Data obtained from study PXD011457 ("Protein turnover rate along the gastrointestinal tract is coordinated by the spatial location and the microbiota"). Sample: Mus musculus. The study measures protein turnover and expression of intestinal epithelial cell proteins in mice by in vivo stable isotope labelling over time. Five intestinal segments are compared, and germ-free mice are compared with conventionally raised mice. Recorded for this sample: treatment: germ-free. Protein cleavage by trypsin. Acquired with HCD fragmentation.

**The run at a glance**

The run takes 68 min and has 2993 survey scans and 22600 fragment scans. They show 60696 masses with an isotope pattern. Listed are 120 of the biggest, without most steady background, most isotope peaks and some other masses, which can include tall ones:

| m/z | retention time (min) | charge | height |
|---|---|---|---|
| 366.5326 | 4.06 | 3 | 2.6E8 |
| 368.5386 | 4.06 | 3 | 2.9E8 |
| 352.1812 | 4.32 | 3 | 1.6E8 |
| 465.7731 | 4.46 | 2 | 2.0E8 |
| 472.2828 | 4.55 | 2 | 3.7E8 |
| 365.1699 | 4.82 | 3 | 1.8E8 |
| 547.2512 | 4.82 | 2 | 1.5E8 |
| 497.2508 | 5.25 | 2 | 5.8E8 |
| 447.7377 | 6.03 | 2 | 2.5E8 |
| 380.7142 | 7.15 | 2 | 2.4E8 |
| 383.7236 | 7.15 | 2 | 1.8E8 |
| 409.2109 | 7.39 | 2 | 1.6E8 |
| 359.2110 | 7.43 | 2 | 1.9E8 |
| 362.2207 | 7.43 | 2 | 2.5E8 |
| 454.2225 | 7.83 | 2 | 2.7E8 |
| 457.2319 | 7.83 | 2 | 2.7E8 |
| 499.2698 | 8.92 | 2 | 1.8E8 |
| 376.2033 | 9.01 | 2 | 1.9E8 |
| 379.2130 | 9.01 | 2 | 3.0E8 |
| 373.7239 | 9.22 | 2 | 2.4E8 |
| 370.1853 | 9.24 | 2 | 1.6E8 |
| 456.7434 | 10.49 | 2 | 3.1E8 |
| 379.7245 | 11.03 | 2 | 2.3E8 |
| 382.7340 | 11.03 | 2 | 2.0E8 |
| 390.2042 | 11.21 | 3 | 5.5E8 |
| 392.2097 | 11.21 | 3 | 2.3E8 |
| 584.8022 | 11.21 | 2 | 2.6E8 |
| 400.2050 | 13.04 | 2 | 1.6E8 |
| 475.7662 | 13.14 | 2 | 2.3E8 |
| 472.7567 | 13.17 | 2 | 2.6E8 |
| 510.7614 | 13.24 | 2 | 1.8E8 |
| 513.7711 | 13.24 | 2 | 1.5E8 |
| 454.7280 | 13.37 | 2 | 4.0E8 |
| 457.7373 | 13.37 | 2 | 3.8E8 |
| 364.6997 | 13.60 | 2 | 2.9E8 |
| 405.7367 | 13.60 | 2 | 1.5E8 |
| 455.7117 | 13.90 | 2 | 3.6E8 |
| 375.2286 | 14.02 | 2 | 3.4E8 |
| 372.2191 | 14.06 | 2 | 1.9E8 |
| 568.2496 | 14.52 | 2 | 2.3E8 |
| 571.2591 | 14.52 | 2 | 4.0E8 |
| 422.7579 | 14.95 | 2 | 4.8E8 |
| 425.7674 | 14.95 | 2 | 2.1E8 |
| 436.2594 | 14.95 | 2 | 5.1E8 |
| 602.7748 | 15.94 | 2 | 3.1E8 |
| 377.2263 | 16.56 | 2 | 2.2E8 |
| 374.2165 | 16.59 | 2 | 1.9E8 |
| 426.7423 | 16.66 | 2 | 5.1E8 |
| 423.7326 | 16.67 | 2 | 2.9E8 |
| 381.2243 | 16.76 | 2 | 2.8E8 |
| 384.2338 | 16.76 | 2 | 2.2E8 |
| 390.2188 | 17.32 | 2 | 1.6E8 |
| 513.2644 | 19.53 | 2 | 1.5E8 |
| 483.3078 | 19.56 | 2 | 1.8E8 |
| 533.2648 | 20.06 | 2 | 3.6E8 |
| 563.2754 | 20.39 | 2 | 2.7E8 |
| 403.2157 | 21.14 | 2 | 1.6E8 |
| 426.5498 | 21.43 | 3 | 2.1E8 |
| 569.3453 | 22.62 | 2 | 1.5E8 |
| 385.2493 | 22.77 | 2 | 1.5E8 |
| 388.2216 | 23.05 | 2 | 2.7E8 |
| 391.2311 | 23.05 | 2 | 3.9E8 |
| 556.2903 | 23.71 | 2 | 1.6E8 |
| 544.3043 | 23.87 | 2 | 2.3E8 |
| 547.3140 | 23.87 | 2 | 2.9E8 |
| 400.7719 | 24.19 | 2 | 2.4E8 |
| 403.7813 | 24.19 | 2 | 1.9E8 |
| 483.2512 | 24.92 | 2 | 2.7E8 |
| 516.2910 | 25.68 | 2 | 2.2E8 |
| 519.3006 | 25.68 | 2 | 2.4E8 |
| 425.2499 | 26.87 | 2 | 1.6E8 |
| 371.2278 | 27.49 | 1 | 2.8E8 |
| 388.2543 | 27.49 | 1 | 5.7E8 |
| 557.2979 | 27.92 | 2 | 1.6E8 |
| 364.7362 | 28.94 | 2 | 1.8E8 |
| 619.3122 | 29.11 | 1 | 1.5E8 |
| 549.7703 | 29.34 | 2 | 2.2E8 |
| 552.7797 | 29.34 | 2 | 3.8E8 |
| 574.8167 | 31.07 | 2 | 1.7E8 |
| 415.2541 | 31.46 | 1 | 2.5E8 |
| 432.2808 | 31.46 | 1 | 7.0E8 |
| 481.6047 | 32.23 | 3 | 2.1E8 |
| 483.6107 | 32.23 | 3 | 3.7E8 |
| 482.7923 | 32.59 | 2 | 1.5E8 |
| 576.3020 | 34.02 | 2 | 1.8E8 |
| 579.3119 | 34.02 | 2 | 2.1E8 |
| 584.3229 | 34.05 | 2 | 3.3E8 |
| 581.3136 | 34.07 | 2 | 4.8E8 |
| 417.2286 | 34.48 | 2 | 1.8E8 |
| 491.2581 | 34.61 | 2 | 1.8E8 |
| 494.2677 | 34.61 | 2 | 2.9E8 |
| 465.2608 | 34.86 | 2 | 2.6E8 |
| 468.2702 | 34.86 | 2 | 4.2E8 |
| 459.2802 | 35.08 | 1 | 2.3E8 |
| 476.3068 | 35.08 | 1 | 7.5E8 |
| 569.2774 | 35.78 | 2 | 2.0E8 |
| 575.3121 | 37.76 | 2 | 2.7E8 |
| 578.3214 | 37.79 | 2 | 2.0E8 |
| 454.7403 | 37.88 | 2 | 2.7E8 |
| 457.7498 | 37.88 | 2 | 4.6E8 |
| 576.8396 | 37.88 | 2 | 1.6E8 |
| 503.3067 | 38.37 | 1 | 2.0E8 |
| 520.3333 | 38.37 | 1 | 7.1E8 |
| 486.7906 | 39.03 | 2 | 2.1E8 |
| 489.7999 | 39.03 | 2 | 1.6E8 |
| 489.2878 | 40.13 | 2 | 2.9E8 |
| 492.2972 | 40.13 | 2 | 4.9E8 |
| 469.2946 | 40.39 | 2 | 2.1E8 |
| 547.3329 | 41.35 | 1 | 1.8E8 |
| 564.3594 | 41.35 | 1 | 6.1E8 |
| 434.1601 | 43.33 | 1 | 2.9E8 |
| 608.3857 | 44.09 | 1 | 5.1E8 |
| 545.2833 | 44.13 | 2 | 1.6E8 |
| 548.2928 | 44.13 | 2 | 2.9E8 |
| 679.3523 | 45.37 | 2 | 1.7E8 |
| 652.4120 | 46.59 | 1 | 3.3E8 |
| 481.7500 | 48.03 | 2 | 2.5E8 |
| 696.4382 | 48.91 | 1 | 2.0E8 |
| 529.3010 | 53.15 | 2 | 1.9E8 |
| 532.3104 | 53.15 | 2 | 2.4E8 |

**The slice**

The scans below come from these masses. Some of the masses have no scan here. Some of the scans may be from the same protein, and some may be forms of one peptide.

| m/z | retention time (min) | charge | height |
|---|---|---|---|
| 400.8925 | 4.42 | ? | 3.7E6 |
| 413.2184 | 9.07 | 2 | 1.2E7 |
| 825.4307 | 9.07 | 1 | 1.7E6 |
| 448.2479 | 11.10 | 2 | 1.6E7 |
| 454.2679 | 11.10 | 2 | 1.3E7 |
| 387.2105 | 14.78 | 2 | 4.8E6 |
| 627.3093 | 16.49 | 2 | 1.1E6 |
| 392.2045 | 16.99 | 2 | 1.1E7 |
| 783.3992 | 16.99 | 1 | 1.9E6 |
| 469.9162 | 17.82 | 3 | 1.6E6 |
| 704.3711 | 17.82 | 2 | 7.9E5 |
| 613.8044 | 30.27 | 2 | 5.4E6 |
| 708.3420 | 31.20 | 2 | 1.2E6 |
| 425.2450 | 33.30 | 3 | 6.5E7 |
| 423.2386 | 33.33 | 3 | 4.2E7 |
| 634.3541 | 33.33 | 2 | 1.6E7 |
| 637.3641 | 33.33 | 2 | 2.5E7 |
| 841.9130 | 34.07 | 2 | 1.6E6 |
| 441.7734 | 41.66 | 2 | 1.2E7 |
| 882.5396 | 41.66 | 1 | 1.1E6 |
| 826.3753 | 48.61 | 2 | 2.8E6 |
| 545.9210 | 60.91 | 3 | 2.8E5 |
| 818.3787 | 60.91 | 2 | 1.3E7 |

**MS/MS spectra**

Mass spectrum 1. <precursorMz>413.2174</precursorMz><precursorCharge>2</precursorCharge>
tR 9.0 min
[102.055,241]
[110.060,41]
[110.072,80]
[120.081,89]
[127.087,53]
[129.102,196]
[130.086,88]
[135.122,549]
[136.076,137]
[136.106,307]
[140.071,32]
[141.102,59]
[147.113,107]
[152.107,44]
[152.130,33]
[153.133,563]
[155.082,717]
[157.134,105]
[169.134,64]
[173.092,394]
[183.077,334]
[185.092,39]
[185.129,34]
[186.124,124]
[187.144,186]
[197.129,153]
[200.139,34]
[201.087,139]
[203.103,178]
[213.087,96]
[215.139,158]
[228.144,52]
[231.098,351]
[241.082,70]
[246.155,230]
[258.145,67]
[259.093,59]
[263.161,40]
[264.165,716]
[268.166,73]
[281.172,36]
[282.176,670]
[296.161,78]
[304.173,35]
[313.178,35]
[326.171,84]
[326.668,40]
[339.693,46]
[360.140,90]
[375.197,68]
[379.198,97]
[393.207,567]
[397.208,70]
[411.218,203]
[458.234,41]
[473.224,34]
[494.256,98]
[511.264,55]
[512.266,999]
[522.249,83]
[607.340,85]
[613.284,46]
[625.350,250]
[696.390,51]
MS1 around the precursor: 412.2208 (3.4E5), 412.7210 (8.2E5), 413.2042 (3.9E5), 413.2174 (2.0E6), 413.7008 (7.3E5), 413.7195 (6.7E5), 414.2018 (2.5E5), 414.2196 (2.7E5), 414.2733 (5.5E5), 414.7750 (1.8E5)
Leading candidate: EALTEEK(+6.02) - 99%
Identified fragments:
[102.055,241] <a1>
[110.060,41] <unknown>
[110.072,80] <unknown>
[120.081,89] <unknown>
[127.087,53] <unknown>
[129.102,196] <unknown>
[130.086,88] <unknown>
[135.122,549] <y1-H2O>
[136.076,137] <unknown>
[136.106,307] <y1-NH3>
[140.071,32] <unknown>
[141.102,59] <unknown>
[147.113,107] <unknown>
[152.107,44] <unknown>
[152.130,33] <unknown>
[153.133,563] <y1>
[155.082,717] <unknown>
[157.134,105] <int. AL-CO>
[169.134,64] <unknown>
[173.092,394] <a2>
[183.077,334] <b2-H2O>
[185.092,39] <unknown>
[185.129,34] <int. AL>
[186.124,124] <unknown>
[187.144,186] <int. LT-CO>
[197.129,153] <int. LT-H2O>
[200.139,34] <unknown>
[201.087,139] <b2>
[203.103,178] <int. TE-CO>
[213.087,96] <int. TE-H2O>
[215.139,158] <int. LT>
[228.144,52] <unknown>
[231.098,351] <int. TE>
[241.082,70] <int. EE-H2O>
[246.155,230] <unknown>
[258.145,67] <unknown>
[259.093,59] <int. EE>
[263.161,40] <unknown>
[264.165,716] <y2-H2O>
[268.166,73] <unknown>
[281.172,36] <unknown>
[282.176,670] <y2>
[296.161,78] <b3-H2O>
[304.173,35] <y5-H2O++>
[313.178,35] <y5++>
[326.171,84] <unknown>
[326.668,40] <unknown>
[339.693,46] <y6-H2O++>
[360.140,90] <int. TEE>
[375.197,68] <unknown>
[379.198,97] <unknown>
[393.207,567] <y3-H2O>
[397.208,70] <b4-H2O>
[411.218,203] <y3>
[458.234,41] <unknown>
[473.224,34] <int. LTEE>
[494.256,98] <y4-H2O>
[511.264,55] <unknown>
[512.266,999] <y4>
[522.249,83] <unknown>
[607.340,85] <y5-H2O>
[613.284,46] <unknown>
[625.350,250] <y5>
[696.390,51] <y6>

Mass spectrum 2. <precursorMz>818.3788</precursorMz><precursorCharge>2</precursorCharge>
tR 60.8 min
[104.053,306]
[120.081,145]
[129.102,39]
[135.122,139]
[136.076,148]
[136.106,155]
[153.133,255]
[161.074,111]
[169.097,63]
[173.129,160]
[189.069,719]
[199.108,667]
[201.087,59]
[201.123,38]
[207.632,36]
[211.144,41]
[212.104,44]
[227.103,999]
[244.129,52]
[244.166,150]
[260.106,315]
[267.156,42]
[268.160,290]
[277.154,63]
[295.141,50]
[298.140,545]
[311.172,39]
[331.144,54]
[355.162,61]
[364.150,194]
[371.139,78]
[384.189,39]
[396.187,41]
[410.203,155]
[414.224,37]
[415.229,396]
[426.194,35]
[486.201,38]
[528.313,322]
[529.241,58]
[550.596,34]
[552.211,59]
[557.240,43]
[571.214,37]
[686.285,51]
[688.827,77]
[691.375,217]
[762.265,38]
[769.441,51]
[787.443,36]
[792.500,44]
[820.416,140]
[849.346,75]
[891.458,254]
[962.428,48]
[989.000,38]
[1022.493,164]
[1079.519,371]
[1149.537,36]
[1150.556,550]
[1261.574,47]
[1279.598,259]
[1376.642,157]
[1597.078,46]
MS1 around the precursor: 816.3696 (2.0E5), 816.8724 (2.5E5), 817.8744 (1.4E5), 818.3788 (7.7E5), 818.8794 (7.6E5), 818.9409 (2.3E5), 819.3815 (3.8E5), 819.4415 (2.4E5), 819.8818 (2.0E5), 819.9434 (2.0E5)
Leading candidate: MGAPEAGMAEYLFDK(+6.02) - 99%
Identified fragments:
[104.053,306] <imm. M>
[120.081,145] <imm. F>
[129.102,39] <unknown>
[135.122,139] <y1-H2O>
[136.076,148] <imm. Y>
[136.106,155] <y1-NH3>
[153.133,255] <y1>
[161.074,111] <a2>
[169.097,63] <int. AP>
[173.129,160] <unknown>
[189.069,719] <b2>
[199.108,667] <int. PE-CO>
[201.087,59] <int. EA>
[201.123,38] <unknown>
[207.632,36] <unknown>
[211.144,41] <unknown>
[212.104,44] <unknown>
[227.103,999] <int. PE>
[244.129,52] <unknown>
[244.166,150] <unknown>
[260.106,315] <b3>
[267.156,42] <unknown>
[268.160,290] <y2>
[277.154,63] <int. YL>
[295.141,50] <unknown>
[298.140,545] <int. APE>
[311.172,39] <unknown>
[331.144,54] <int. AGMA>
[355.162,61] <int. GAPE>
[364.150,194] <int. AEY>
[371.139,78] <unknown>
[384.189,39] <unknown>
[396.187,41] <unknown>
[410.203,155] <unknown>
[414.224,37] <unknown>
[415.229,396] <y3>
[426.194,35] <unknown>
[486.201,38] <b5>
[528.313,322] <y4>
[529.241,58] <a6>
[550.596,34] <unknown>
[552.211,59] <unknown>
[557.240,43] <b6>
[571.214,37] <unknown>
[686.285,51] <unknown>
[688.827,77] <y12++>
[691.375,217] <y5>
[762.265,38] <unknown>
[769.441,51] <unknown>
[787.443,36] <unknown>
[792.500,44] <unknown>
[820.416,140] <y6>
[849.346,75] <unknown>
[891.458,254] <y7>
[962.428,48] <unknown>
[989.000,38] <unknown>
[1022.493,164] <y8>
[1079.519,371] <y9>
[1149.537,36] <unknown>
[1150.556,550] <y10>
[1261.574,47] <unknown>
[1279.598,259] <y11>
[1376.642,157] <y12>
[1597.078,46] <unknown>

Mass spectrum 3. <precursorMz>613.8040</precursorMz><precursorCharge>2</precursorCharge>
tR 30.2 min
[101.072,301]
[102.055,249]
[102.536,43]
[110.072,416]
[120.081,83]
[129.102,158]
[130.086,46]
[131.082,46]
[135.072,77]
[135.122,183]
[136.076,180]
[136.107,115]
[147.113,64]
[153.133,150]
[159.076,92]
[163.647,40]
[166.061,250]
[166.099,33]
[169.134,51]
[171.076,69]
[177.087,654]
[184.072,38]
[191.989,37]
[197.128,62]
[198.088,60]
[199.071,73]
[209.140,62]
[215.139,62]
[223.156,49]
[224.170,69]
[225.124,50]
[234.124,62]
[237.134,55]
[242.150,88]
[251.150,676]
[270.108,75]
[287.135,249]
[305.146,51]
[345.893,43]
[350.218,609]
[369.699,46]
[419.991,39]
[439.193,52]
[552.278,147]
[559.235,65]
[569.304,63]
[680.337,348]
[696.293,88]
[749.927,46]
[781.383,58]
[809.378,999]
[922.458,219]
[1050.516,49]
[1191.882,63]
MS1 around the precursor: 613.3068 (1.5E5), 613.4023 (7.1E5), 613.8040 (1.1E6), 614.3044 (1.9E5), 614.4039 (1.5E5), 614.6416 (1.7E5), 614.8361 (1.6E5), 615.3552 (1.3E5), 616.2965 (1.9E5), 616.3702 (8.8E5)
Leading candidate: IHVSDQELQSA - 99%
Identified fragments:
[101.072,301] <imm. Q>
[102.055,249] <imm. E>
[102.536,43] <unknown>
[110.072,416] <imm. H>
[120.081,83] <unknown>
[129.102,158] <unknown>
[130.086,46] <unknown>
[131.082,46] <unknown>
[135.072,77] <unknown>
[135.122,183] <unknown>
[136.076,180] <unknown>
[136.107,115] <unknown>
[147.113,64] <unknown>
[153.133,150] <unknown>
[159.076,92] <y2-H2O>
[163.647,40] <unknown>
[166.061,250] <unknown>
[166.099,33] <unknown>
[169.134,51] <unknown>
[171.076,69] <unknown>
[177.087,654] <y2>
[184.072,38] <unknown>
[191.989,37] <unknown>
[197.128,62] <unknown>
[198.088,60] <unknown>
[199.071,73] <unknown>
[209.140,62] <int. HV-CO>
[215.139,62] <unknown>
[223.156,49] <a2>
[224.170,69] <unknown>
[225.124,50] <unknown>
[234.124,62] <unknown>
[237.134,55] <int. HV>
[242.150,88] <int. LQ>
[251.150,676] <b2>
[270.108,75] <unknown>
[287.135,249] <y3-H2O>
[305.146,51] <y3>
[345.893,43] <unknown>
[350.218,609] <b3>
[369.699,46] <unknown>
[419.991,39] <unknown>
[439.193,52] <int. HVSD>
[552.278,147] <b5>
[559.235,65] <unknown>
[569.304,63] <unknown>
[680.337,348] <b6>
[696.293,88] <unknown>
[749.927,46] <unknown>
[781.383,58] <a7>
[809.378,999] <b7>
[922.458,219] <b8>
[1050.516,49] <b9>
[1191.882,63] <unknown>

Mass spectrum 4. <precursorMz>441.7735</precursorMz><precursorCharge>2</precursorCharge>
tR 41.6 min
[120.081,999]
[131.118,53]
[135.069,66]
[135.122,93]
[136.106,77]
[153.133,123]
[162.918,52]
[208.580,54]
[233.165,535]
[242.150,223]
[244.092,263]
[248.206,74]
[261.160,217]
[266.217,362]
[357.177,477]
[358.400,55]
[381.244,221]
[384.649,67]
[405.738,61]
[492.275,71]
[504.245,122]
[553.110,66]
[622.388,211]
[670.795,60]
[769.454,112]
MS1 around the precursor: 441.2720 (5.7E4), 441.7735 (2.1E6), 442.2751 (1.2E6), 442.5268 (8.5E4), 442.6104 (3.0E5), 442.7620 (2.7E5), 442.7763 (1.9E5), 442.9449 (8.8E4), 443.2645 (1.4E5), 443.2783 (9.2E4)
Leading candidate: IFLQDIK(+6.02) - 99%
Identified fragments:
[120.081,999] <imm. F>
[131.118,53] <unknown>
[135.069,66] <unknown>
[135.122,93] <y1-H2O>
[136.106,77] <y1-NH3>
[153.133,123] <y1>
[162.918,52] <unknown>
[208.580,54] <unknown>
[233.165,535] <a2>
[242.150,223] <int. LQ>
[244.092,263] <int. QD>
[248.206,74] <y2-H2O>
[261.160,217] <b2>
[266.217,362] <y2>
[357.177,477] <int. LQD>
[358.400,55] <unknown>
[381.244,221] <y3>
[384.649,67] <unknown>
[405.738,61] <unknown>
[492.275,71] <y4-NH3>
[504.245,122] <int. FLQD>
[553.110,66] <unknown>
[622.388,211] <y5>
[670.795,60] <unknown>
[769.454,112] <y6>

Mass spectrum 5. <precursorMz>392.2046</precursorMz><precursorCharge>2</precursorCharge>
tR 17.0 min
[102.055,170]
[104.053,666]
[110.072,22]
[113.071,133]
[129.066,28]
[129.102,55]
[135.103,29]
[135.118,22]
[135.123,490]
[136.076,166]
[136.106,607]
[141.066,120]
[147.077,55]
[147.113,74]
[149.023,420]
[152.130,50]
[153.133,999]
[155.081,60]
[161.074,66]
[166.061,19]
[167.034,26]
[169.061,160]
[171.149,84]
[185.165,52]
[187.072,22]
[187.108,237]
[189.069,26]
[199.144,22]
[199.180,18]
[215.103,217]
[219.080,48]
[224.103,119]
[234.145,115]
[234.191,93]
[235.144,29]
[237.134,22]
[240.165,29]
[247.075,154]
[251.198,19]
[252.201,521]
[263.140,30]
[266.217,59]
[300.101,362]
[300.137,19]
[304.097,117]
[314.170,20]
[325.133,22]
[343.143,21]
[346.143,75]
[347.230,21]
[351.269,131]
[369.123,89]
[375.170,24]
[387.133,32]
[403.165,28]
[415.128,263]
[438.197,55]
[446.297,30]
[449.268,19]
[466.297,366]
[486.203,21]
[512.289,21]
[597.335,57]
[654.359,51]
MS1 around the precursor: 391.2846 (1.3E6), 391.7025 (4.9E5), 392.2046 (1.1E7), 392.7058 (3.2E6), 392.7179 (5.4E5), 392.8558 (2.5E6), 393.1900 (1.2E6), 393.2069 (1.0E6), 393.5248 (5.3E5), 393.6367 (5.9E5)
Leading candidate: EGMDVVK(+6.02) - 99%
Identified fragments:
[102.055,170] <a1>
[104.053,666] <imm. M>
[110.072,22] <unknown>
[113.071,133] <unknown>
[129.066,28] <unknown>
[129.102,55] <unknown>
[135.103,29] <unknown>
[135.118,22] <unknown>
[135.123,490] <y1-H2O>
[136.076,166] <unknown>
[136.106,607] <y1-NH3>
[141.066,120] <unknown>
[147.077,55] <unknown>
[147.113,74] <unknown>
[149.023,420] <unknown>
[152.130,50] <unknown>
[153.133,999] <y1>
[155.081,60] <unknown>
[161.074,66] <int. GM-CO>
[166.061,19] <unknown>
[167.034,26] <unknown>
[169.061,160] <b2-H2O>
[171.149,84] <int. VV-CO>
[185.165,52] <unknown>
[187.072,22] <b2>
[187.108,237] <int. DV-CO>
[189.069,26] <int. GM>
[199.144,22] <int. VV>
[199.180,18] <unknown>
[215.103,217] <int. DV>
[219.080,48] <int. MD-CO>
[224.103,119] <unknown>
[234.145,115] <unknown>
[234.191,93] <y2-H2O>
[235.144,29] <unknown>
[237.134,22] <unknown>
[240.165,29] <unknown>
[247.075,154] <int. MD>
[251.198,19] <unknown>
[252.201,521] <y2>
[263.140,30] <unknown>
[266.217,59] <unknown>
[300.101,362] <b3-H2O>
[300.137,19] <unknown>
[304.097,117] <int. GMD>
[314.170,20] <int. DVV>
[325.133,22] <unknown>
[343.143,21] <unknown>
[346.143,75] <int. MDV>
[347.230,21] <unknown>
[351.269,131] <y3>
[369.123,89] <unknown>
[375.170,24] <unknown>
[387.133,32] <unknown>
[403.165,28] <int. GMDV>
[415.128,263] <b4-H2O>
[438.197,55] <unknown>
[446.297,30] <unknown>
[449.268,19] <y4-NH3>
[466.297,366] <y4>
[486.203,21] <unknown>
[512.289,21] <unknown>
[597.335,57] <y5>
[654.359,51] <y6>

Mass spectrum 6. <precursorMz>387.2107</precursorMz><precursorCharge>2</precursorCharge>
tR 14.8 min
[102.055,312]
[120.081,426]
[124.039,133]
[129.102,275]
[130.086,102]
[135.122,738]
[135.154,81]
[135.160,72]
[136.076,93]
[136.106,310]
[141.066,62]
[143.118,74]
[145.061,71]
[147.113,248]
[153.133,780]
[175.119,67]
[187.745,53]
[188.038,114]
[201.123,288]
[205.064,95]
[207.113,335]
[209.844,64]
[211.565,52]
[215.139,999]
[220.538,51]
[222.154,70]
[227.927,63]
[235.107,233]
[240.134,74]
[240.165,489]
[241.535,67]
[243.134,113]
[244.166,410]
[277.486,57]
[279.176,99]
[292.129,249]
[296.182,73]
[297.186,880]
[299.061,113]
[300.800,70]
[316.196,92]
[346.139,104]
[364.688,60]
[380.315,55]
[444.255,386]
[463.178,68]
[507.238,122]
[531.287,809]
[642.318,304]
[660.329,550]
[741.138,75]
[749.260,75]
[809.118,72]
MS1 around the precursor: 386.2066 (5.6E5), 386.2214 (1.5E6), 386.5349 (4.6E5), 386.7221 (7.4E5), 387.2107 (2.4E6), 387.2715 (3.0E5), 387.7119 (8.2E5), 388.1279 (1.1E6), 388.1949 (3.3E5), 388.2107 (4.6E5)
Leading candidate: IESFGSK(+6.02) - 99%
Identified fragments:
[102.055,312] <imm. E>
[120.081,426] <imm. F>
[124.039,133] <unknown>
[129.102,275] <unknown>
[130.086,102] <unknown>
[135.122,738] <y1-H2O>
[135.154,81] <unknown>
[135.160,72] <unknown>
[136.076,93] <unknown>
[136.106,310] <y1-NH3>
[141.066,62] <unknown>
[143.118,74] <unknown>
[145.061,71] <int. GS>
[147.113,248] <unknown>
[153.133,780] <y1>
[175.119,67] <unknown>
[187.745,53] <unknown>
[188.038,114] <unknown>
[201.123,288] <unknown>
[205.064,95] <unknown>
[207.113,335] <int. SF-CO>
[209.844,64] <unknown>
[211.565,52] <unknown>
[215.139,999] <a2>
[220.538,51] <unknown>
[222.154,70] <y2-H2O>
[227.927,63] <unknown>
[235.107,233] <int. SF>
[240.134,74] <unknown>
[240.165,489] <y2>
[241.535,67] <unknown>
[243.134,113] <b2>
[244.166,410] <unknown>
[277.486,57] <unknown>
[279.176,99] <y3-H2O>
[292.129,249] <int. SFG>
[296.182,73] <unknown>
[297.186,880] <y3>
[299.061,113] <unknown>
[300.800,70] <unknown>
[316.196,92] <unknown>
[346.139,104] <unknown>
[364.688,60] <unknown>
[380.315,55] <unknown>
[444.255,386] <y4>
[463.178,68] <unknown>
[507.238,122] <unknown>
[531.287,809] <y5>
[642.318,304] <y6-H2O>
[660.329,550] <y6>
[741.138,75] <unknown>
[749.260,75] <unknown>
[809.118,72] <unknown>

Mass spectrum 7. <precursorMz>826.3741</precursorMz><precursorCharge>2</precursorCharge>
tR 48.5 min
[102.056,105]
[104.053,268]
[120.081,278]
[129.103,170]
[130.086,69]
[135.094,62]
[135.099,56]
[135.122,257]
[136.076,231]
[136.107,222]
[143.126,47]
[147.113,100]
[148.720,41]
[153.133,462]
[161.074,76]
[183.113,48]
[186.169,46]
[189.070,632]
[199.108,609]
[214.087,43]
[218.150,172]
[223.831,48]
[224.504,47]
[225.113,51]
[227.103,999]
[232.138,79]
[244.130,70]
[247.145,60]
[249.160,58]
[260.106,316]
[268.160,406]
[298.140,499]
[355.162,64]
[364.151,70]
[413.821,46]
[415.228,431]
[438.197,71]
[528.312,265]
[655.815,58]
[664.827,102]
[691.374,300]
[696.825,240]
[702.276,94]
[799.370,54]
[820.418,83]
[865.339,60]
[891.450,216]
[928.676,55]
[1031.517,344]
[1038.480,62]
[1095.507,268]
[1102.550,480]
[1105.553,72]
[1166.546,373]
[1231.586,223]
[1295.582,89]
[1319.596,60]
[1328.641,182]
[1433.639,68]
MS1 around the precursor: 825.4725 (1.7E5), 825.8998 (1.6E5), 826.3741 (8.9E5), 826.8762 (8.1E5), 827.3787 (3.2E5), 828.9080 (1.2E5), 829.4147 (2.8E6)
Against scan 2, the neutral mass is about 15.99 Da heavier. Shared peaks include that scan's b3, y1, y2, y3, y4, y5, y6 and y7. Shifted by that mass, divided by the ion's charge: scan 2's y8 to 1038.480, y9 to 1095.507, y10 to 1166.546, y11 to 1295.582, y12++ to 696.825.
Leading candidate: MGAPEAGM(+15.99)AEYLFDK(+6.02) - 99%
Identified fragments:
[102.056,105] <imm. E>
[104.053,268] <imm. M>
[120.081,278] <imm. F>
[129.103,170] <unknown>
[130.086,69] <unknown>
[135.094,62] <unknown>
[135.099,56] <unknown>
[135.122,257] <y1-H2O>
[136.076,231] <imm. Y>
[136.107,222] <y1-NH3>
[143.126,47] <unknown>
[147.113,100] <unknown>
[148.720,41] <unknown>
[153.133,462] <y1>
[161.074,76] <a2>
[183.113,48] <unknown>
[186.169,46] <unknown>
[189.070,632] <b2>
[199.108,609] <int. PE-CO>
[214.087,43] <unknown>
[218.150,172] <unknown>
[223.831,48] <unknown>
[224.504,47] <unknown>
[225.113,51] <unknown>
[227.103,999] <int. PE>
[232.138,79] <unknown>
[244.130,70] <unknown>
[247.145,60] <unknown>
[249.160,58] <unknown>
[260.106,316] <b3>
[268.160,406] <y2>
[298.140,499] <int. APE>
[355.162,64] <int. GAPE>
[364.151,70] <int. AEY>
[413.821,46] <unknown>
[415.228,431] <y3>
[438.197,71] <unknown>
[528.312,265] <y4>
[655.815,58] <unknown>
[664.827,102] <y12-CH4SO++>
[691.374,300] <y5>
[696.825,240] <y12++>
[702.276,94] <unknown>
[799.370,54] <unknown>
[820.418,83] <y6>
[865.339,60] <unknown>
[891.450,216] <y7>
[928.676,55] <unknown>
[1031.517,344] <y9-CH4SO>
[1038.480,62] <y8>
[1095.507,268] <y9>
[1102.550,480] <y10-CH4SO>
[1105.553,72] <unknown>
[1166.546,373] <y10>
[1231.586,223] <y11-CH4SO>
[1295.582,89] <y11>
[1319.596,60] <unknown>
[1328.641,182] <y12-CH4SO>
[1433.639,68] <unknown>

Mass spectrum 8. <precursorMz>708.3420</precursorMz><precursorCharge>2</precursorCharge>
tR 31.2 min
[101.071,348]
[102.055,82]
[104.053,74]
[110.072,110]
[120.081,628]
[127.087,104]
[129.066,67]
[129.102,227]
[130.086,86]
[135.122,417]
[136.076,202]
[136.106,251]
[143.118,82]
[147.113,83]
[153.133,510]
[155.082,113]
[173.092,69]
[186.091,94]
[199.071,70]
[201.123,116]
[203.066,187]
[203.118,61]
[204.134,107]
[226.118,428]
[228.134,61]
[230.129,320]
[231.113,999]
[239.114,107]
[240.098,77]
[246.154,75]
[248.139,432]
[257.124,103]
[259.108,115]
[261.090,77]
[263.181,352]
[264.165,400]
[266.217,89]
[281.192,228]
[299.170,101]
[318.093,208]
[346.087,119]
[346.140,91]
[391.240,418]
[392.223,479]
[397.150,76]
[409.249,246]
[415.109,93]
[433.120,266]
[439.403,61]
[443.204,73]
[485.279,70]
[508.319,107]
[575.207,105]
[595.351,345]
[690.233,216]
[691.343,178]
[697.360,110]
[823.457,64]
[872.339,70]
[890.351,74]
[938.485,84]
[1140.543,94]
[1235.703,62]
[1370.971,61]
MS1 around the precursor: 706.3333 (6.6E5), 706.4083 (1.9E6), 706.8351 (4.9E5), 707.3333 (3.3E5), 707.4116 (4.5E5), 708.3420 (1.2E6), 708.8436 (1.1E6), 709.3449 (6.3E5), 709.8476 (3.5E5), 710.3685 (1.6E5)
Leading candidate: QFSDDDLSVQQK(+6.02) - 99%
Identified fragments:
[101.071,348] <a1>
[102.055,82] <unknown>
[104.053,74] <unknown>
[110.072,110] <unknown>
[120.081,628] <imm. F>
[127.087,104] <unknown>
[129.066,67] <unknown>
[129.102,227] <unknown>
[130.086,86] <unknown>
[135.122,417] <y1-H2O>
[136.076,202] <unknown>
[136.106,251] <y1-NH3>
[143.118,82] <unknown>
[147.113,83] <unknown>
[153.133,510] <y1>
[155.082,113] <unknown>
[173.092,69] <unknown>
[186.091,94] <unknown>
[199.071,70] <unknown>
[201.123,116] <int. LS>
[203.066,187] <int. SD>
[203.118,61] <unknown>
[204.134,107] <unknown>
[226.118,428] <unknown>
[228.134,61] <int. VQ>
[230.129,320] <unknown>
[231.113,999] <unknown>
[239.114,107] <unknown>
[240.098,77] <unknown>
[246.154,75] <unknown>
[248.139,432] <a2>
[257.124,103] <int. QQ>
[259.108,115] <b2-NH3>
[261.090,77] <unknown>
[263.181,352] <y2-H2O>
[264.165,400] <y2-NH3>
[266.217,89] <unknown>
[281.192,228] <y2>
[299.170,101] <unknown>
[318.093,208] <int. SDD>
[346.087,119] <int. DDD>
[346.140,91] <b3-NH3>
[391.240,418] <y3-H2O>
[392.223,479] <y3-NH3>
[397.150,76] <unknown>
[409.249,246] <y3>
[415.109,93] <unknown>
[433.120,266] <int. SDDD>
[439.403,61] <unknown>
[443.204,73] <unknown>
[485.279,70] <unknown>
[508.319,107] <y4>
[575.207,105] <b5-H2O>
[595.351,345] <y5>
[690.233,216] <b6-H2O>
[691.343,178] <unknown>
[697.360,110] <unknown>
[823.457,64] <y7>
[872.339,70] <unknown>
[890.351,74] <b8-H2O>
[938.485,84] <y8>
[1140.543,94] <y10>
[1235.703,62] <unknown>
[1370.971,61] <unknown>

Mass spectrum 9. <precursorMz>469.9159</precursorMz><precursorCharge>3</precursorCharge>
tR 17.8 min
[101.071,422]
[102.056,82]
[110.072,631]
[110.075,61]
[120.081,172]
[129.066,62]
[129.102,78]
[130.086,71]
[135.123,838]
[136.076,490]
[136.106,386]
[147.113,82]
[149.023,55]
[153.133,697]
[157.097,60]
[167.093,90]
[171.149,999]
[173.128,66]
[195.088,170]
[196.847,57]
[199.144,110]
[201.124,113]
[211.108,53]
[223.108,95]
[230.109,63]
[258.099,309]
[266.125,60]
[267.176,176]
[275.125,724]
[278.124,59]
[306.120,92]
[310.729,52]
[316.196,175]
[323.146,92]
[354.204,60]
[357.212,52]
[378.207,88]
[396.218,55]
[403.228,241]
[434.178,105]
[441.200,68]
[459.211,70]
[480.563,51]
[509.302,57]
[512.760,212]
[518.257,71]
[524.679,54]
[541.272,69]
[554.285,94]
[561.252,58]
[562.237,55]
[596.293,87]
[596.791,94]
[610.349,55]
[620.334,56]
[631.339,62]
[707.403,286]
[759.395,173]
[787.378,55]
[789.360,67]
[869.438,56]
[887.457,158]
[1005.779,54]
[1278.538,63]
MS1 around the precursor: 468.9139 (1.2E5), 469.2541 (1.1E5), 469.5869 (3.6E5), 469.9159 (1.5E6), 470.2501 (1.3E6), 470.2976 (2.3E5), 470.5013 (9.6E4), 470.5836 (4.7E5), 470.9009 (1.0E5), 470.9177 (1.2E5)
Leading candidate: VVQGHQQLDSYK(+6.02) - 99%
Identified fragments:
[101.071,422] <imm. Q>
[102.056,82] <unknown>
[110.072,631] <imm. H>
[110.075,61] <unknown>
[120.081,172] <unknown>
[129.066,62] <unknown>
[129.102,78] <unknown>
[130.086,71] <unknown>
[135.123,838] <y1-H2O>
[136.076,490] <imm. Y>
[136.106,386] <y1-NH3>
[147.113,82] <unknown>
[149.023,55] <unknown>
[153.133,697] <y1>
[157.097,60] <unknown>
[167.093,90] <int. GH-CO>
[171.149,999] <a2>
[173.128,66] <unknown>
[195.088,170] <int. GH>
[196.847,57] <unknown>
[199.144,110] <b2>
[201.124,113] <unknown>
[211.108,53] <unknown>
[223.108,95] <unknown>
[230.109,63] <unknown>
[258.099,309] <unknown>
[266.125,60] <int. HQ>
[267.176,176] <unknown>
[275.125,724] <unknown>
[278.124,59] <unknown>
[306.120,92] <unknown>
[310.729,52] <unknown>
[316.196,175] <y2>
[323.146,92] <int. QGH>
[354.204,60] <unknown>
[357.212,52] <unknown>
[378.207,88] <unknown>
[396.218,55] <unknown>
[403.228,241] <y3>
[434.178,105] <unknown>
[441.200,68] <unknown>
[459.211,70] <unknown>
[480.563,51] <unknown>
[509.302,57] <unknown>
[512.760,212] <y8++>
[518.257,71] <y4>
[524.679,54] <unknown>
[541.272,69] <y9++>
[554.285,94] <unknown>
[561.252,58] <unknown>
[562.237,55] <unknown>
[596.293,87] <y10-H2O++>
[596.791,94] <y10-NH3++>
[610.349,55] <unknown>
[620.334,56] <unknown>
[631.339,62] <y5>
[707.403,286] <unknown>
[759.395,173] <y6>
[787.378,55] <unknown>
[789.360,67] <unknown>
[869.438,56] <y7-H2O>
[887.457,158] <y7>
[1005.779,54] <unknown>
[1278.538,63] <unknown>

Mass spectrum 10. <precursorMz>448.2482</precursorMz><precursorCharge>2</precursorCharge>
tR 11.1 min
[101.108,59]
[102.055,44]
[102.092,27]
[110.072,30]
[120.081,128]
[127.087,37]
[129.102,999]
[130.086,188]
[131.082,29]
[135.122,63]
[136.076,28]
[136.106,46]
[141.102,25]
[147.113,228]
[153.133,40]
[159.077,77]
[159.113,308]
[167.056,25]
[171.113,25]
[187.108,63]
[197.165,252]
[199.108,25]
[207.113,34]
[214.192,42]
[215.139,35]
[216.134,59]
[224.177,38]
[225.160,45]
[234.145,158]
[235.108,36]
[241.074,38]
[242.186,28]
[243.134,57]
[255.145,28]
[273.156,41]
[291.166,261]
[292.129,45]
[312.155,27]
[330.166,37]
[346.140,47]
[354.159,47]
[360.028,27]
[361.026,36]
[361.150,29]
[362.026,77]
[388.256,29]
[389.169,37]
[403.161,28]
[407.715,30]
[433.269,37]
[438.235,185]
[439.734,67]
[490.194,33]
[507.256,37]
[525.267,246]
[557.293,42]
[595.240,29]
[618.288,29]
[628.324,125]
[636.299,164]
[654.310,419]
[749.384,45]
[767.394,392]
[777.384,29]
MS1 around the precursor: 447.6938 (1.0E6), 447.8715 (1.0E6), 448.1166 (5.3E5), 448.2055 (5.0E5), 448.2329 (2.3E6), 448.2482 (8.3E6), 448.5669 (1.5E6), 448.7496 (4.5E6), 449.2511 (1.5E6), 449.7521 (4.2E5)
Leading candidate: KIESFGSK - 99%
Identified fragments:
[101.108,59] <a1>
[102.055,44] <imm. E>
[102.092,27] <unknown>
[110.072,30] <unknown>
[120.081,128] <imm. F>
[127.087,37] <unknown>
[129.102,999] <y1-H2O>
[130.086,188] <y1-NH3>
[131.082,29] <unknown>
[135.122,63] <unknown>
[136.076,28] <unknown>
[136.106,46] <unknown>
[141.102,25] <unknown>
[147.113,228] <y1>
[153.133,40] <unknown>
[159.077,77] <unknown>
[159.113,308] <unknown>
[167.056,25] <unknown>
[171.113,25] <unknown>
[187.108,63] <unknown>
[197.165,252] <unknown>
[199.108,25] <unknown>
[207.113,34] <int. SF-CO>
[214.192,42] <a2>
[215.139,35] <int. IE-CO>
[216.134,59] <y2-H2O>
[224.177,38] <b2-H2O>
[225.160,45] <b2-NH3>
[234.145,158] <y2>
[235.108,36] <int. SF>
[241.074,38] <unknown>
[242.186,28] <b2>
[243.134,57] <int. IE>
[255.145,28] <unknown>
[273.156,41] <y3-H2O>
[291.166,261] <y3>
[292.129,45] <int. SFG>
[312.155,27] <int. IES-H2O>
[330.166,37] <int. IES>
[346.140,47] <unknown>
[354.159,47] <unknown>
[360.028,27] <unknown>
[361.026,36] <unknown>
[361.150,29] <unknown>
[362.026,77] <unknown>
[388.256,29] <unknown>
[389.169,37] <unknown>
[403.161,28] <unknown>
[407.715,30] <unknown>
[433.269,37] <unknown>
[438.235,185] <y4>
[439.734,67] <prec-NH3++>
[490.194,33] <unknown>
[507.256,37] <y5-H2O>
[525.267,246] <y5>
[557.293,42] <unknown>
[595.240,29] <unknown>
[618.288,29] <unknown>
[628.324,125] <unknown>
[636.299,164] <y6-H2O>
[654.310,419] <y6>
[749.384,45] <b7>
[767.394,392] <y7>
[777.384,29] <unknown>

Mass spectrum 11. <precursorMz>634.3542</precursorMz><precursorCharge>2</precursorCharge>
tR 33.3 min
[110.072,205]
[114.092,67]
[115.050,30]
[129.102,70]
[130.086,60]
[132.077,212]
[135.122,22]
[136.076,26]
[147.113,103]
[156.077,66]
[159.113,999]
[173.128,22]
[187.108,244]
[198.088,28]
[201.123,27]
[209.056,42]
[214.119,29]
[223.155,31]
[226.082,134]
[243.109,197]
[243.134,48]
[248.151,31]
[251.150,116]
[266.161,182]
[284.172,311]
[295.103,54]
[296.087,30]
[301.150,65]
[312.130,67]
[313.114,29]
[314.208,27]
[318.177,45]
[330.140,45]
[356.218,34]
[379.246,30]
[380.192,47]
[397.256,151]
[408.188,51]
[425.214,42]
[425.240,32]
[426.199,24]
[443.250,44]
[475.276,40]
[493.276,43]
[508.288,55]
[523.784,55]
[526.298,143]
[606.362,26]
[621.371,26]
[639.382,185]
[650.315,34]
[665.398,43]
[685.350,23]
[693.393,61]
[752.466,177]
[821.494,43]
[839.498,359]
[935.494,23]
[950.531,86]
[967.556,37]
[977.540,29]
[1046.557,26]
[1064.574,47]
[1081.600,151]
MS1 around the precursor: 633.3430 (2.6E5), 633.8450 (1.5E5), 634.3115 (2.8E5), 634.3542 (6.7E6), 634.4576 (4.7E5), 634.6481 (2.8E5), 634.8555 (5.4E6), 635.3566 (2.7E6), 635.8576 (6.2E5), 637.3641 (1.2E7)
Leading candidate: SVNQSLLELHK - 99%
Identified fragments:
[110.072,205] <imm. H>
[114.092,67] <unknown>
[115.050,30] <unknown>
[129.102,70] <y1-H2O>
[130.086,60] <y1-NH3>
[132.077,212] <unknown>
[135.122,22] <unknown>
[136.076,26] <unknown>
[147.113,103] <y1>
[156.077,66] <unknown>
[159.113,999] <a2>
[173.128,22] <int. SL-CO>
[187.108,244] <b2>
[198.088,28] <unknown>
[201.123,27] <int. SL>
[209.056,42] <unknown>
[214.119,29] <int. VN>
[223.155,31] <int. LH-CO>
[226.082,134] <unknown>
[243.109,197] <int. NQ>
[243.134,48] <int. LE>
[248.151,31] <unknown>
[251.150,116] <int. LH>
[266.161,182] <y2-H2O>
[284.172,311] <y2>
[295.103,54] <unknown>
[296.087,30] <unknown>
[301.150,65] <b3>
[312.130,67] <int. NQS-H2O>
[313.114,29] <unknown>
[314.208,27] <int. SLL>
[318.177,45] <unknown>
[330.140,45] <int. NQS>
[356.218,34] <int. LLE>
[379.246,30] <y3-H2O>
[380.192,47] <int. ELH>
[397.256,151] <y3>
[408.188,51] <unknown>
[425.214,42] <unknown>
[425.240,32] <unknown>
[426.199,24] <unknown>
[443.250,44] <int. SLLE>
[475.276,40] <y8-H2O++>
[493.276,43] <int. LELH>
[508.288,55] <y4-H2O>
[523.784,55] <unknown>
[526.298,143] <y4>
[606.362,26] <unknown>
[621.371,26] <y5-H2O>
[639.382,185] <y5>
[650.315,34] <unknown>
[665.398,43] <unknown>
[685.350,23] <unknown>
[693.393,61] <unknown>
[752.466,177] <y6>
[821.494,43] <y7-H2O>
[839.498,359] <y7>
[935.494,23] <unknown>
[950.531,86] <y8-NH3>
[967.556,37] <y8>
[977.540,29] <unknown>
[1046.557,26] <unknown>
[1064.574,47] <y9-NH3>
[1081.600,151] <y9>

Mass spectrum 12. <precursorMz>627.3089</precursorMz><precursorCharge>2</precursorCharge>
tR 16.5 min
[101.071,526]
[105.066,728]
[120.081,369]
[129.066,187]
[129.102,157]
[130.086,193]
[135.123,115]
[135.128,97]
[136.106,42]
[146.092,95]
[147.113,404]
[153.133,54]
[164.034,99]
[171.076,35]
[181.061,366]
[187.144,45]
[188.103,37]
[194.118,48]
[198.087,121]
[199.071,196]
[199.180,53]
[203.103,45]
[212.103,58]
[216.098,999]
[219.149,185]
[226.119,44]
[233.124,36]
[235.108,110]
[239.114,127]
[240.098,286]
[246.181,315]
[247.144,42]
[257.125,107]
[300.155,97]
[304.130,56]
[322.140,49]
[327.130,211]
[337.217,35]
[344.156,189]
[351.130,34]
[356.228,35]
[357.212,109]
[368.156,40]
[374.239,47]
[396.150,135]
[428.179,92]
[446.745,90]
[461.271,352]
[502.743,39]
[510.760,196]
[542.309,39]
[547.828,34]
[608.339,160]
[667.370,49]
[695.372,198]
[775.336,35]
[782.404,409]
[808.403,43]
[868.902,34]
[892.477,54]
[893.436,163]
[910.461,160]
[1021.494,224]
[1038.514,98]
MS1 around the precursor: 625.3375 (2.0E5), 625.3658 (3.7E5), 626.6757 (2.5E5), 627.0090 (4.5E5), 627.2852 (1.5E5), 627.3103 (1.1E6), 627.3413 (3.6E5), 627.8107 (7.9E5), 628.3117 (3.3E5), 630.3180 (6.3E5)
Leading candidate: SQQQSSFSQVK - 99%
Identified fragments:
[101.071,526] <imm. Q>
[105.066,728] <unknown>
[120.081,369] <imm. F>
[129.066,187] <unknown>
[129.102,157] <y1-H2O>
[130.086,193] <y1-NH3>
[135.123,115] <unknown>
[135.128,97] <unknown>
[136.106,42] <unknown>
[146.092,95] <unknown>
[147.113,404] <y1>
[153.133,54] <unknown>
[164.034,99] <unknown>
[171.076,35] <unknown>
[181.061,366] <unknown>
[187.144,45] <unknown>
[188.103,37] <a2>
[194.118,48] <unknown>
[198.087,121] <b2-H2O>
[199.071,196] <b2-NH3>
[199.180,53] <unknown>
[203.103,45] <unknown>
[212.103,58] <unknown>
[216.098,999] <b2>
[219.149,185] <unknown>
[226.119,44] <unknown>
[233.124,36] <unknown>
[235.108,110] <int. SF>
[239.114,127] <unknown>
[240.098,286] <unknown>
[246.181,315] <y2>
[247.144,42] <unknown>
[257.125,107] <int. QQ>
[300.155,97] <unknown>
[304.130,56] <int. SSF-H2O>
[322.140,49] <int. SSF>
[327.130,211] <b3-NH3>
[337.217,35] <unknown>
[344.156,189] <b3>
[351.130,34] <unknown>
[356.228,35] <y3-H2O>
[357.212,109] <y3-NH3>
[368.156,40] <unknown>
[374.239,47] <y3>
[396.150,135] <unknown>
[428.179,92] <unknown>
[446.745,90] <unknown>
[461.271,352] <y4>
[502.743,39] <unknown>
[510.760,196] <y9-H2O++>
[542.309,39] <unknown>
[547.828,34] <unknown>
[608.339,160] <y5>
[667.370,49] <unknown>
[695.372,198] <y6>
[775.336,35] <b7-H2O>
[782.404,409] <y7>
[808.403,43] <unknown>
[868.902,34] <unknown>
[892.477,54] <unknown>
[893.436,163] <y8-NH3>
[910.461,160] <y8>
[1021.494,224] <y9-NH3>
[1038.514,98] <y9>

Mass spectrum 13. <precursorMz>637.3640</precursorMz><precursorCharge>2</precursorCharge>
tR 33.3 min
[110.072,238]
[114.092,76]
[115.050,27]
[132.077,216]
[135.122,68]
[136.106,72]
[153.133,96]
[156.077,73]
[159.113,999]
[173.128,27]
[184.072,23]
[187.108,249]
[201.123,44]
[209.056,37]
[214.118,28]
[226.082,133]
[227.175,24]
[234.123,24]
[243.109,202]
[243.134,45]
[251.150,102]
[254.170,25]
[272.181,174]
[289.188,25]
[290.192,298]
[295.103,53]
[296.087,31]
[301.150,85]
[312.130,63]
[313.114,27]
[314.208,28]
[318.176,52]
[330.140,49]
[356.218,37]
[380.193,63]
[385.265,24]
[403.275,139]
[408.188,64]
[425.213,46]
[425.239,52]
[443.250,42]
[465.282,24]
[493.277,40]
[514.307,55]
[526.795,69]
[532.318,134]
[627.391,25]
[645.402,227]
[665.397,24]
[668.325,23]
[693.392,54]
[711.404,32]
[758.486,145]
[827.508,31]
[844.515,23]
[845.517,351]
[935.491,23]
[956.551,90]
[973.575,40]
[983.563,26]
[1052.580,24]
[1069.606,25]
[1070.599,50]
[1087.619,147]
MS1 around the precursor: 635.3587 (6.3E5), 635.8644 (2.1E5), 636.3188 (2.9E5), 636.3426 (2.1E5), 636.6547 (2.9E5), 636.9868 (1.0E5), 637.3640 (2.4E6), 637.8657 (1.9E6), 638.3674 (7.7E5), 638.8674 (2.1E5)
Against scan 11, this peptide measures about 6.02 Da heavier. Shared peaks include scan 11's b2 and b3. Shifted by that mass: that scan's y1 to 153.133, y2 to 290.192, y3 to 403.275, y4 to 532.318, y5 to 645.402.
Leading candidate: SVNQSLLELHK(+6.02) - 99%
Identified fragments:
[110.072,238] <imm. H>
[114.092,76] <unknown>
[115.050,27] <unknown>
[132.077,216] <unknown>
[135.122,68] <y1-H2O>
[136.106,72] <y1-NH3>
[153.133,96] <y1>
[156.077,73] <unknown>
[159.113,999] <a2>
[173.128,27] <int. SL-CO>
[184.072,23] <unknown>
[187.108,249] <b2>
[201.123,44] <int. SL>
[209.056,37] <unknown>
[214.118,28] <int. VN>
[226.082,133] <unknown>
[227.175,24] <int. LL>
[234.123,24] <unknown>
[243.109,202] <int. NQ>
[243.134,45] <int. LE>
[251.150,102] <int. LH>
[254.170,25] <unknown>
[272.181,174] <y2-H2O>
[289.188,25] <unknown>
[290.192,298] <y2>
[295.103,53] <unknown>
[296.087,31] <unknown>
[301.150,85] <b3>
[312.130,63] <int. NQS-H2O>
[313.114,27] <unknown>
[314.208,28] <int. SLL>
[318.176,52] <unknown>
[330.140,49] <int. NQS>
[356.218,37] <int. LLE>
[380.193,63] <int. ELH>
[385.265,24] <y3-H2O>
[403.275,139] <y3>
[408.188,64] <unknown>
[425.213,46] <unknown>
[425.239,52] <unknown>
[443.250,42] <int. SLLE>
[465.282,24] <unknown>
[493.277,40] <int. LELH>
[514.307,55] <y4-H2O>
[526.795,69] <unknown>
[532.318,134] <y4>
[627.391,25] <y5-H2O>
[645.402,227] <y5>
[665.397,24] <unknown>
[668.325,23] <unknown>
[693.392,54] <unknown>
[711.404,32] <unknown>
[758.486,145] <y6>
[827.508,31] <y7-H2O>
[844.515,23] <unknown>
[845.517,351] <y7>
[935.491,23] <unknown>
[956.551,90] <y8-NH3>
[973.575,40] <y8>
[983.563,26] <unknown>
[1052.580,24] <unknown>
[1069.606,25] <y9-H2O>
[1070.599,50] <y9-NH3>
[1087.619,147] <y9>

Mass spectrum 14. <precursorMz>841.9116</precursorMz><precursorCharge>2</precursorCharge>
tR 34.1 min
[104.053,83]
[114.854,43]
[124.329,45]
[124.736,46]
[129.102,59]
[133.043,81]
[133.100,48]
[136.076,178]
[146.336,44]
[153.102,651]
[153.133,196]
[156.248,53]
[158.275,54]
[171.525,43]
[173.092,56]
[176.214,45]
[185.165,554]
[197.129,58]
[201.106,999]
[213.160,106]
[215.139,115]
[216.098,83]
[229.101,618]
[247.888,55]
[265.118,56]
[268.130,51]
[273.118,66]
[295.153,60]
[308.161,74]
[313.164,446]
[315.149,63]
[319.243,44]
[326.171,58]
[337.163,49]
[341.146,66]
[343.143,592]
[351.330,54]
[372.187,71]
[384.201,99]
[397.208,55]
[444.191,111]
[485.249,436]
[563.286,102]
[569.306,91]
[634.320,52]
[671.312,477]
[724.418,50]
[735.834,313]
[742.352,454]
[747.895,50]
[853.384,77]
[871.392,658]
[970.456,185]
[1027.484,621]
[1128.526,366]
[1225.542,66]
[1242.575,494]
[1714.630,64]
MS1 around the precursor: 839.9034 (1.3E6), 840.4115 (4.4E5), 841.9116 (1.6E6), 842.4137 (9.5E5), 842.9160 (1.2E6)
Leading candidate: VLPMNTGVEAGETAC(+57.02)K(+6.02) - 99%
Identified fragments:
[104.053,83] <imm. M>
[114.854,43] <unknown>
[124.329,45] <unknown>
[124.736,46] <unknown>
[129.102,59] <unknown>
[133.043,81] <imm. C(cam)>
[133.100,48] <unknown>
[136.076,178] <unknown>
[146.336,44] <unknown>
[153.102,651] <unknown>
[153.133,196] <y1>
[156.248,53] <unknown>
[158.275,54] <unknown>
[171.525,43] <unknown>
[173.092,56] <int. TA>
[176.214,45] <unknown>
[185.165,554] <a2>
[197.129,58] <unknown>
[201.106,999] <int. PM-CO>
[213.160,106] <b2>
[215.139,115] <unknown>
[216.098,83] <int. NT>
[229.101,618] <int. PM>
[247.888,55] <unknown>
[265.118,56] <unknown>
[268.130,51] <unknown>
[273.118,66] <int. NTG>
[295.153,60] <y2-H2O>
[308.161,74] <unknown>
[313.164,446] <y2>
[315.149,63] <unknown>
[319.243,44] <unknown>
[326.171,58] <unknown>
[337.163,49] <unknown>
[341.146,66] <unknown>
[343.143,592] <int. PMN>
[351.330,54] <unknown>
[372.187,71] <int. NTGV>
[384.201,99] <y3>
[397.208,55] <unknown>
[444.191,111] <int. PMNT>
[485.249,436] <y4>
[563.286,102] <unknown>
[569.306,91] <unknown>
[634.320,52] <unknown>
[671.312,477] <y6>
[724.418,50] <unknown>
[735.834,313] <y14++>
[742.352,454] <y7>
[747.895,50] <unknown>
[853.384,77] <y8-H2O>
[871.392,658] <y8>
[970.456,185] <y9>
[1027.484,621] <y10>
[1128.526,366] <y11>
[1225.542,66] <y12-NH3>
[1242.575,494] <y12>
[1714.630,64] <unknown>

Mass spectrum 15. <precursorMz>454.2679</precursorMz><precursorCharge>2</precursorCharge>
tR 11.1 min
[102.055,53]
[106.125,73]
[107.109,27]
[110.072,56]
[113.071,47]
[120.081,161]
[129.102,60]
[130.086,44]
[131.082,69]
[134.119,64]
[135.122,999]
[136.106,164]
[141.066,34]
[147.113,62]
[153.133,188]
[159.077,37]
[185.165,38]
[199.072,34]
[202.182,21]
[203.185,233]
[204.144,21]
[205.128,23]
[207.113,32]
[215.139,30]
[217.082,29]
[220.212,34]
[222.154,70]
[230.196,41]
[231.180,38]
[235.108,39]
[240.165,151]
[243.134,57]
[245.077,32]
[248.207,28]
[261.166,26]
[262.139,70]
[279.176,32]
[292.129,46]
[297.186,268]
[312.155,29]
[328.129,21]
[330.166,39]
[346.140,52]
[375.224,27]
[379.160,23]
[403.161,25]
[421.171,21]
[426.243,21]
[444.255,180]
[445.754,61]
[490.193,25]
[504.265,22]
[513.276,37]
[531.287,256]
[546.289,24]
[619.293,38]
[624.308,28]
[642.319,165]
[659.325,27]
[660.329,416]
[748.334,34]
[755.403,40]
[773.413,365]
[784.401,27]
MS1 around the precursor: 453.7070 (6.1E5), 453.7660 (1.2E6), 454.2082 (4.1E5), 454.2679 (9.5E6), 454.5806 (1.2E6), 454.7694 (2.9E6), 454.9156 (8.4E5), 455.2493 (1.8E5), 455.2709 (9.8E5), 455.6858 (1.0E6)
Compared with scan 6, the neutral mass is about 134.11 Da heavier. Shared peaks include scan 6's y1, y2, y3, y4, y5 and y6.
Leading candidate: K(+6.02)IESFGSK(+6.02) - 99%
Identified fragments:
[102.055,53] <imm. E>
[106.125,73] <unknown>
[107.109,27] <unknown>
[110.072,56] <unknown>
[113.071,47] <unknown>
[120.081,161] <imm. F>
[129.102,60] <unknown>
[130.086,44] <unknown>
[131.082,69] <unknown>
[134.119,64] <unknown>
[135.122,999] <y1-H2O>
[136.106,164] <y1-NH3>
[141.066,34] <unknown>
[147.113,62] <unknown>
[153.133,188] <y1>
[159.077,37] <unknown>
[185.165,38] <unknown>
[199.072,34] <int. ES-H2O>
[202.182,21] <unknown>
[203.185,233] <unknown>
[204.144,21] <unknown>
[205.128,23] <unknown>
[207.113,32] <int. SF-CO>
[215.139,30] <int. IE-CO>
[217.082,29] <int. ES>
[220.212,34] <a2>
[222.154,70] <y2-H2O>
[230.196,41] <b2-H2O>
[231.180,38] <b2-NH3>
[235.108,39] <int. SF>
[240.165,151] <y2>
[243.134,57] <int. IE>
[245.077,32] <unknown>
[248.207,28] <b2>
[261.166,26] <unknown>
[262.139,70] <unknown>
[279.176,32] <y3-H2O>
[292.129,46] <int. SFG>
[297.186,268] <y3>
[312.155,29] <int. IES-H2O>
[328.129,21] <unknown>
[330.166,39] <int. IES>
[346.140,52] <unknown>
[375.224,27] <unknown>
[379.160,23] <int. SFGS>
[403.161,25] <unknown>
[421.171,21] <int. ESFG>
[426.243,21] <y4-H2O>
[444.255,180] <y4>
[445.754,61] <prec-NH3++>
[490.193,25] <unknown>
[504.265,22] <unknown>
[513.276,37] <y5-H2O>
[531.287,256] <y5>
[546.289,24] <unknown>
[619.293,38] <unknown>
[624.308,28] <unknown>
[642.319,165] <y6-H2O>
[659.325,27] <unknown>
[660.329,416] <y6>
[748.334,34] <unknown>
[755.403,40] <b7>
[773.413,365] <y7>
[784.401,27] <unknown>

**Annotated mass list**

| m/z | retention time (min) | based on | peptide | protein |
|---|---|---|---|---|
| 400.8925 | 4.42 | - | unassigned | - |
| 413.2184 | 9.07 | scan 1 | EALTEEK(+6.02) | Uba1 |
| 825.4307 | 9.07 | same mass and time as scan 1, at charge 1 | EALTEEK(+6.02) | Uba1 |
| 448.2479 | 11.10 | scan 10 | KIESFGSK | Ppif |
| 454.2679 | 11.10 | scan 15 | K(+6.02)IESFGSK(+6.02) | Ppif |
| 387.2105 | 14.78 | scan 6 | IESFGSK(+6.02) | Ppif |
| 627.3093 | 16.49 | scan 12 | SQQQSSFSQVK | Semg1 |
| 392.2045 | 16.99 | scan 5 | EGMDVVK(+6.02) | Ppif |
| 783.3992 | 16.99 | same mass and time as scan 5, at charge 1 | EGMDVVK(+6.02) | Ppif |
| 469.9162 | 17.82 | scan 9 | VVQGHQQLDSYK(+6.02) | Uba1 |
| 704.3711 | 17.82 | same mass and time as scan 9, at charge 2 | VVQGHQQLDSYK(+6.02) | Uba1 |
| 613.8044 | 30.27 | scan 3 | IHVSDQELQSA | Uba1 |
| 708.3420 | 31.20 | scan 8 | QFSDDDLSVQQK(+6.02) | Semg1 |
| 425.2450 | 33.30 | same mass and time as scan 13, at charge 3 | SVNQSLLELHK(+6.02) | Fth1 |
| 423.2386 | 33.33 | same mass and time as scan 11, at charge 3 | SVNQSLLELHK | Fth1 |
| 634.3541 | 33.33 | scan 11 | SVNQSLLELHK | Fth1 |
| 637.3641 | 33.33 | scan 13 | SVNQSLLELHK(+6.02) | Fth1 |
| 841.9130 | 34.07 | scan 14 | VLPMNTGVEAGETAC(+57.02)K(+6.02) | Oat |
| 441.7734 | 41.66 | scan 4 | IFLQDIK(+6.02) | Fth1 |
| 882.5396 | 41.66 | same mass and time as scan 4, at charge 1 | IFLQDIK(+6.02) | Fth1 |
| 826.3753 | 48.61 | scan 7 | MGAPEAGM(+15.99)AEYLFDK(+6.02) | Fth1 |
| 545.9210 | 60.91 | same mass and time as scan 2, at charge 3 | MGAPEAGMAEYLFDK(+6.02) | Fth1 |
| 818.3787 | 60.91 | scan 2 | MGAPEAGMAEYLFDK(+6.02) | Fth1 |

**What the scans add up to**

- Scans 1, 3 and 9: 3 peptides of Ubiquitin-like modifier-activating enzyme 1 (Uba1, Q02053). These scans cover residues 437-443, 807-817 and 912-923 of its 1058 residues.
- Scans 2, 4, 7, 11 and 13: 3 peptides of Ferritin heavy chain (Fth1, P09528). These scans cover residues 81-87, 110-120 and 159-173 of its 182 residues.
- Scans 5, 6, 10 and 15: 3 peptides of Peptidyl-prolyl cis-trans isomerase F, mitochondrial (Ppif, Q99KR7). These scans cover residues 175-189 of its 206 residues.
- Scans 8 and 12: 2 peptides of Svs2 protein (Semg1, Q3B802). These scans cover residues 248-258 and 297-308 of its 409 residues.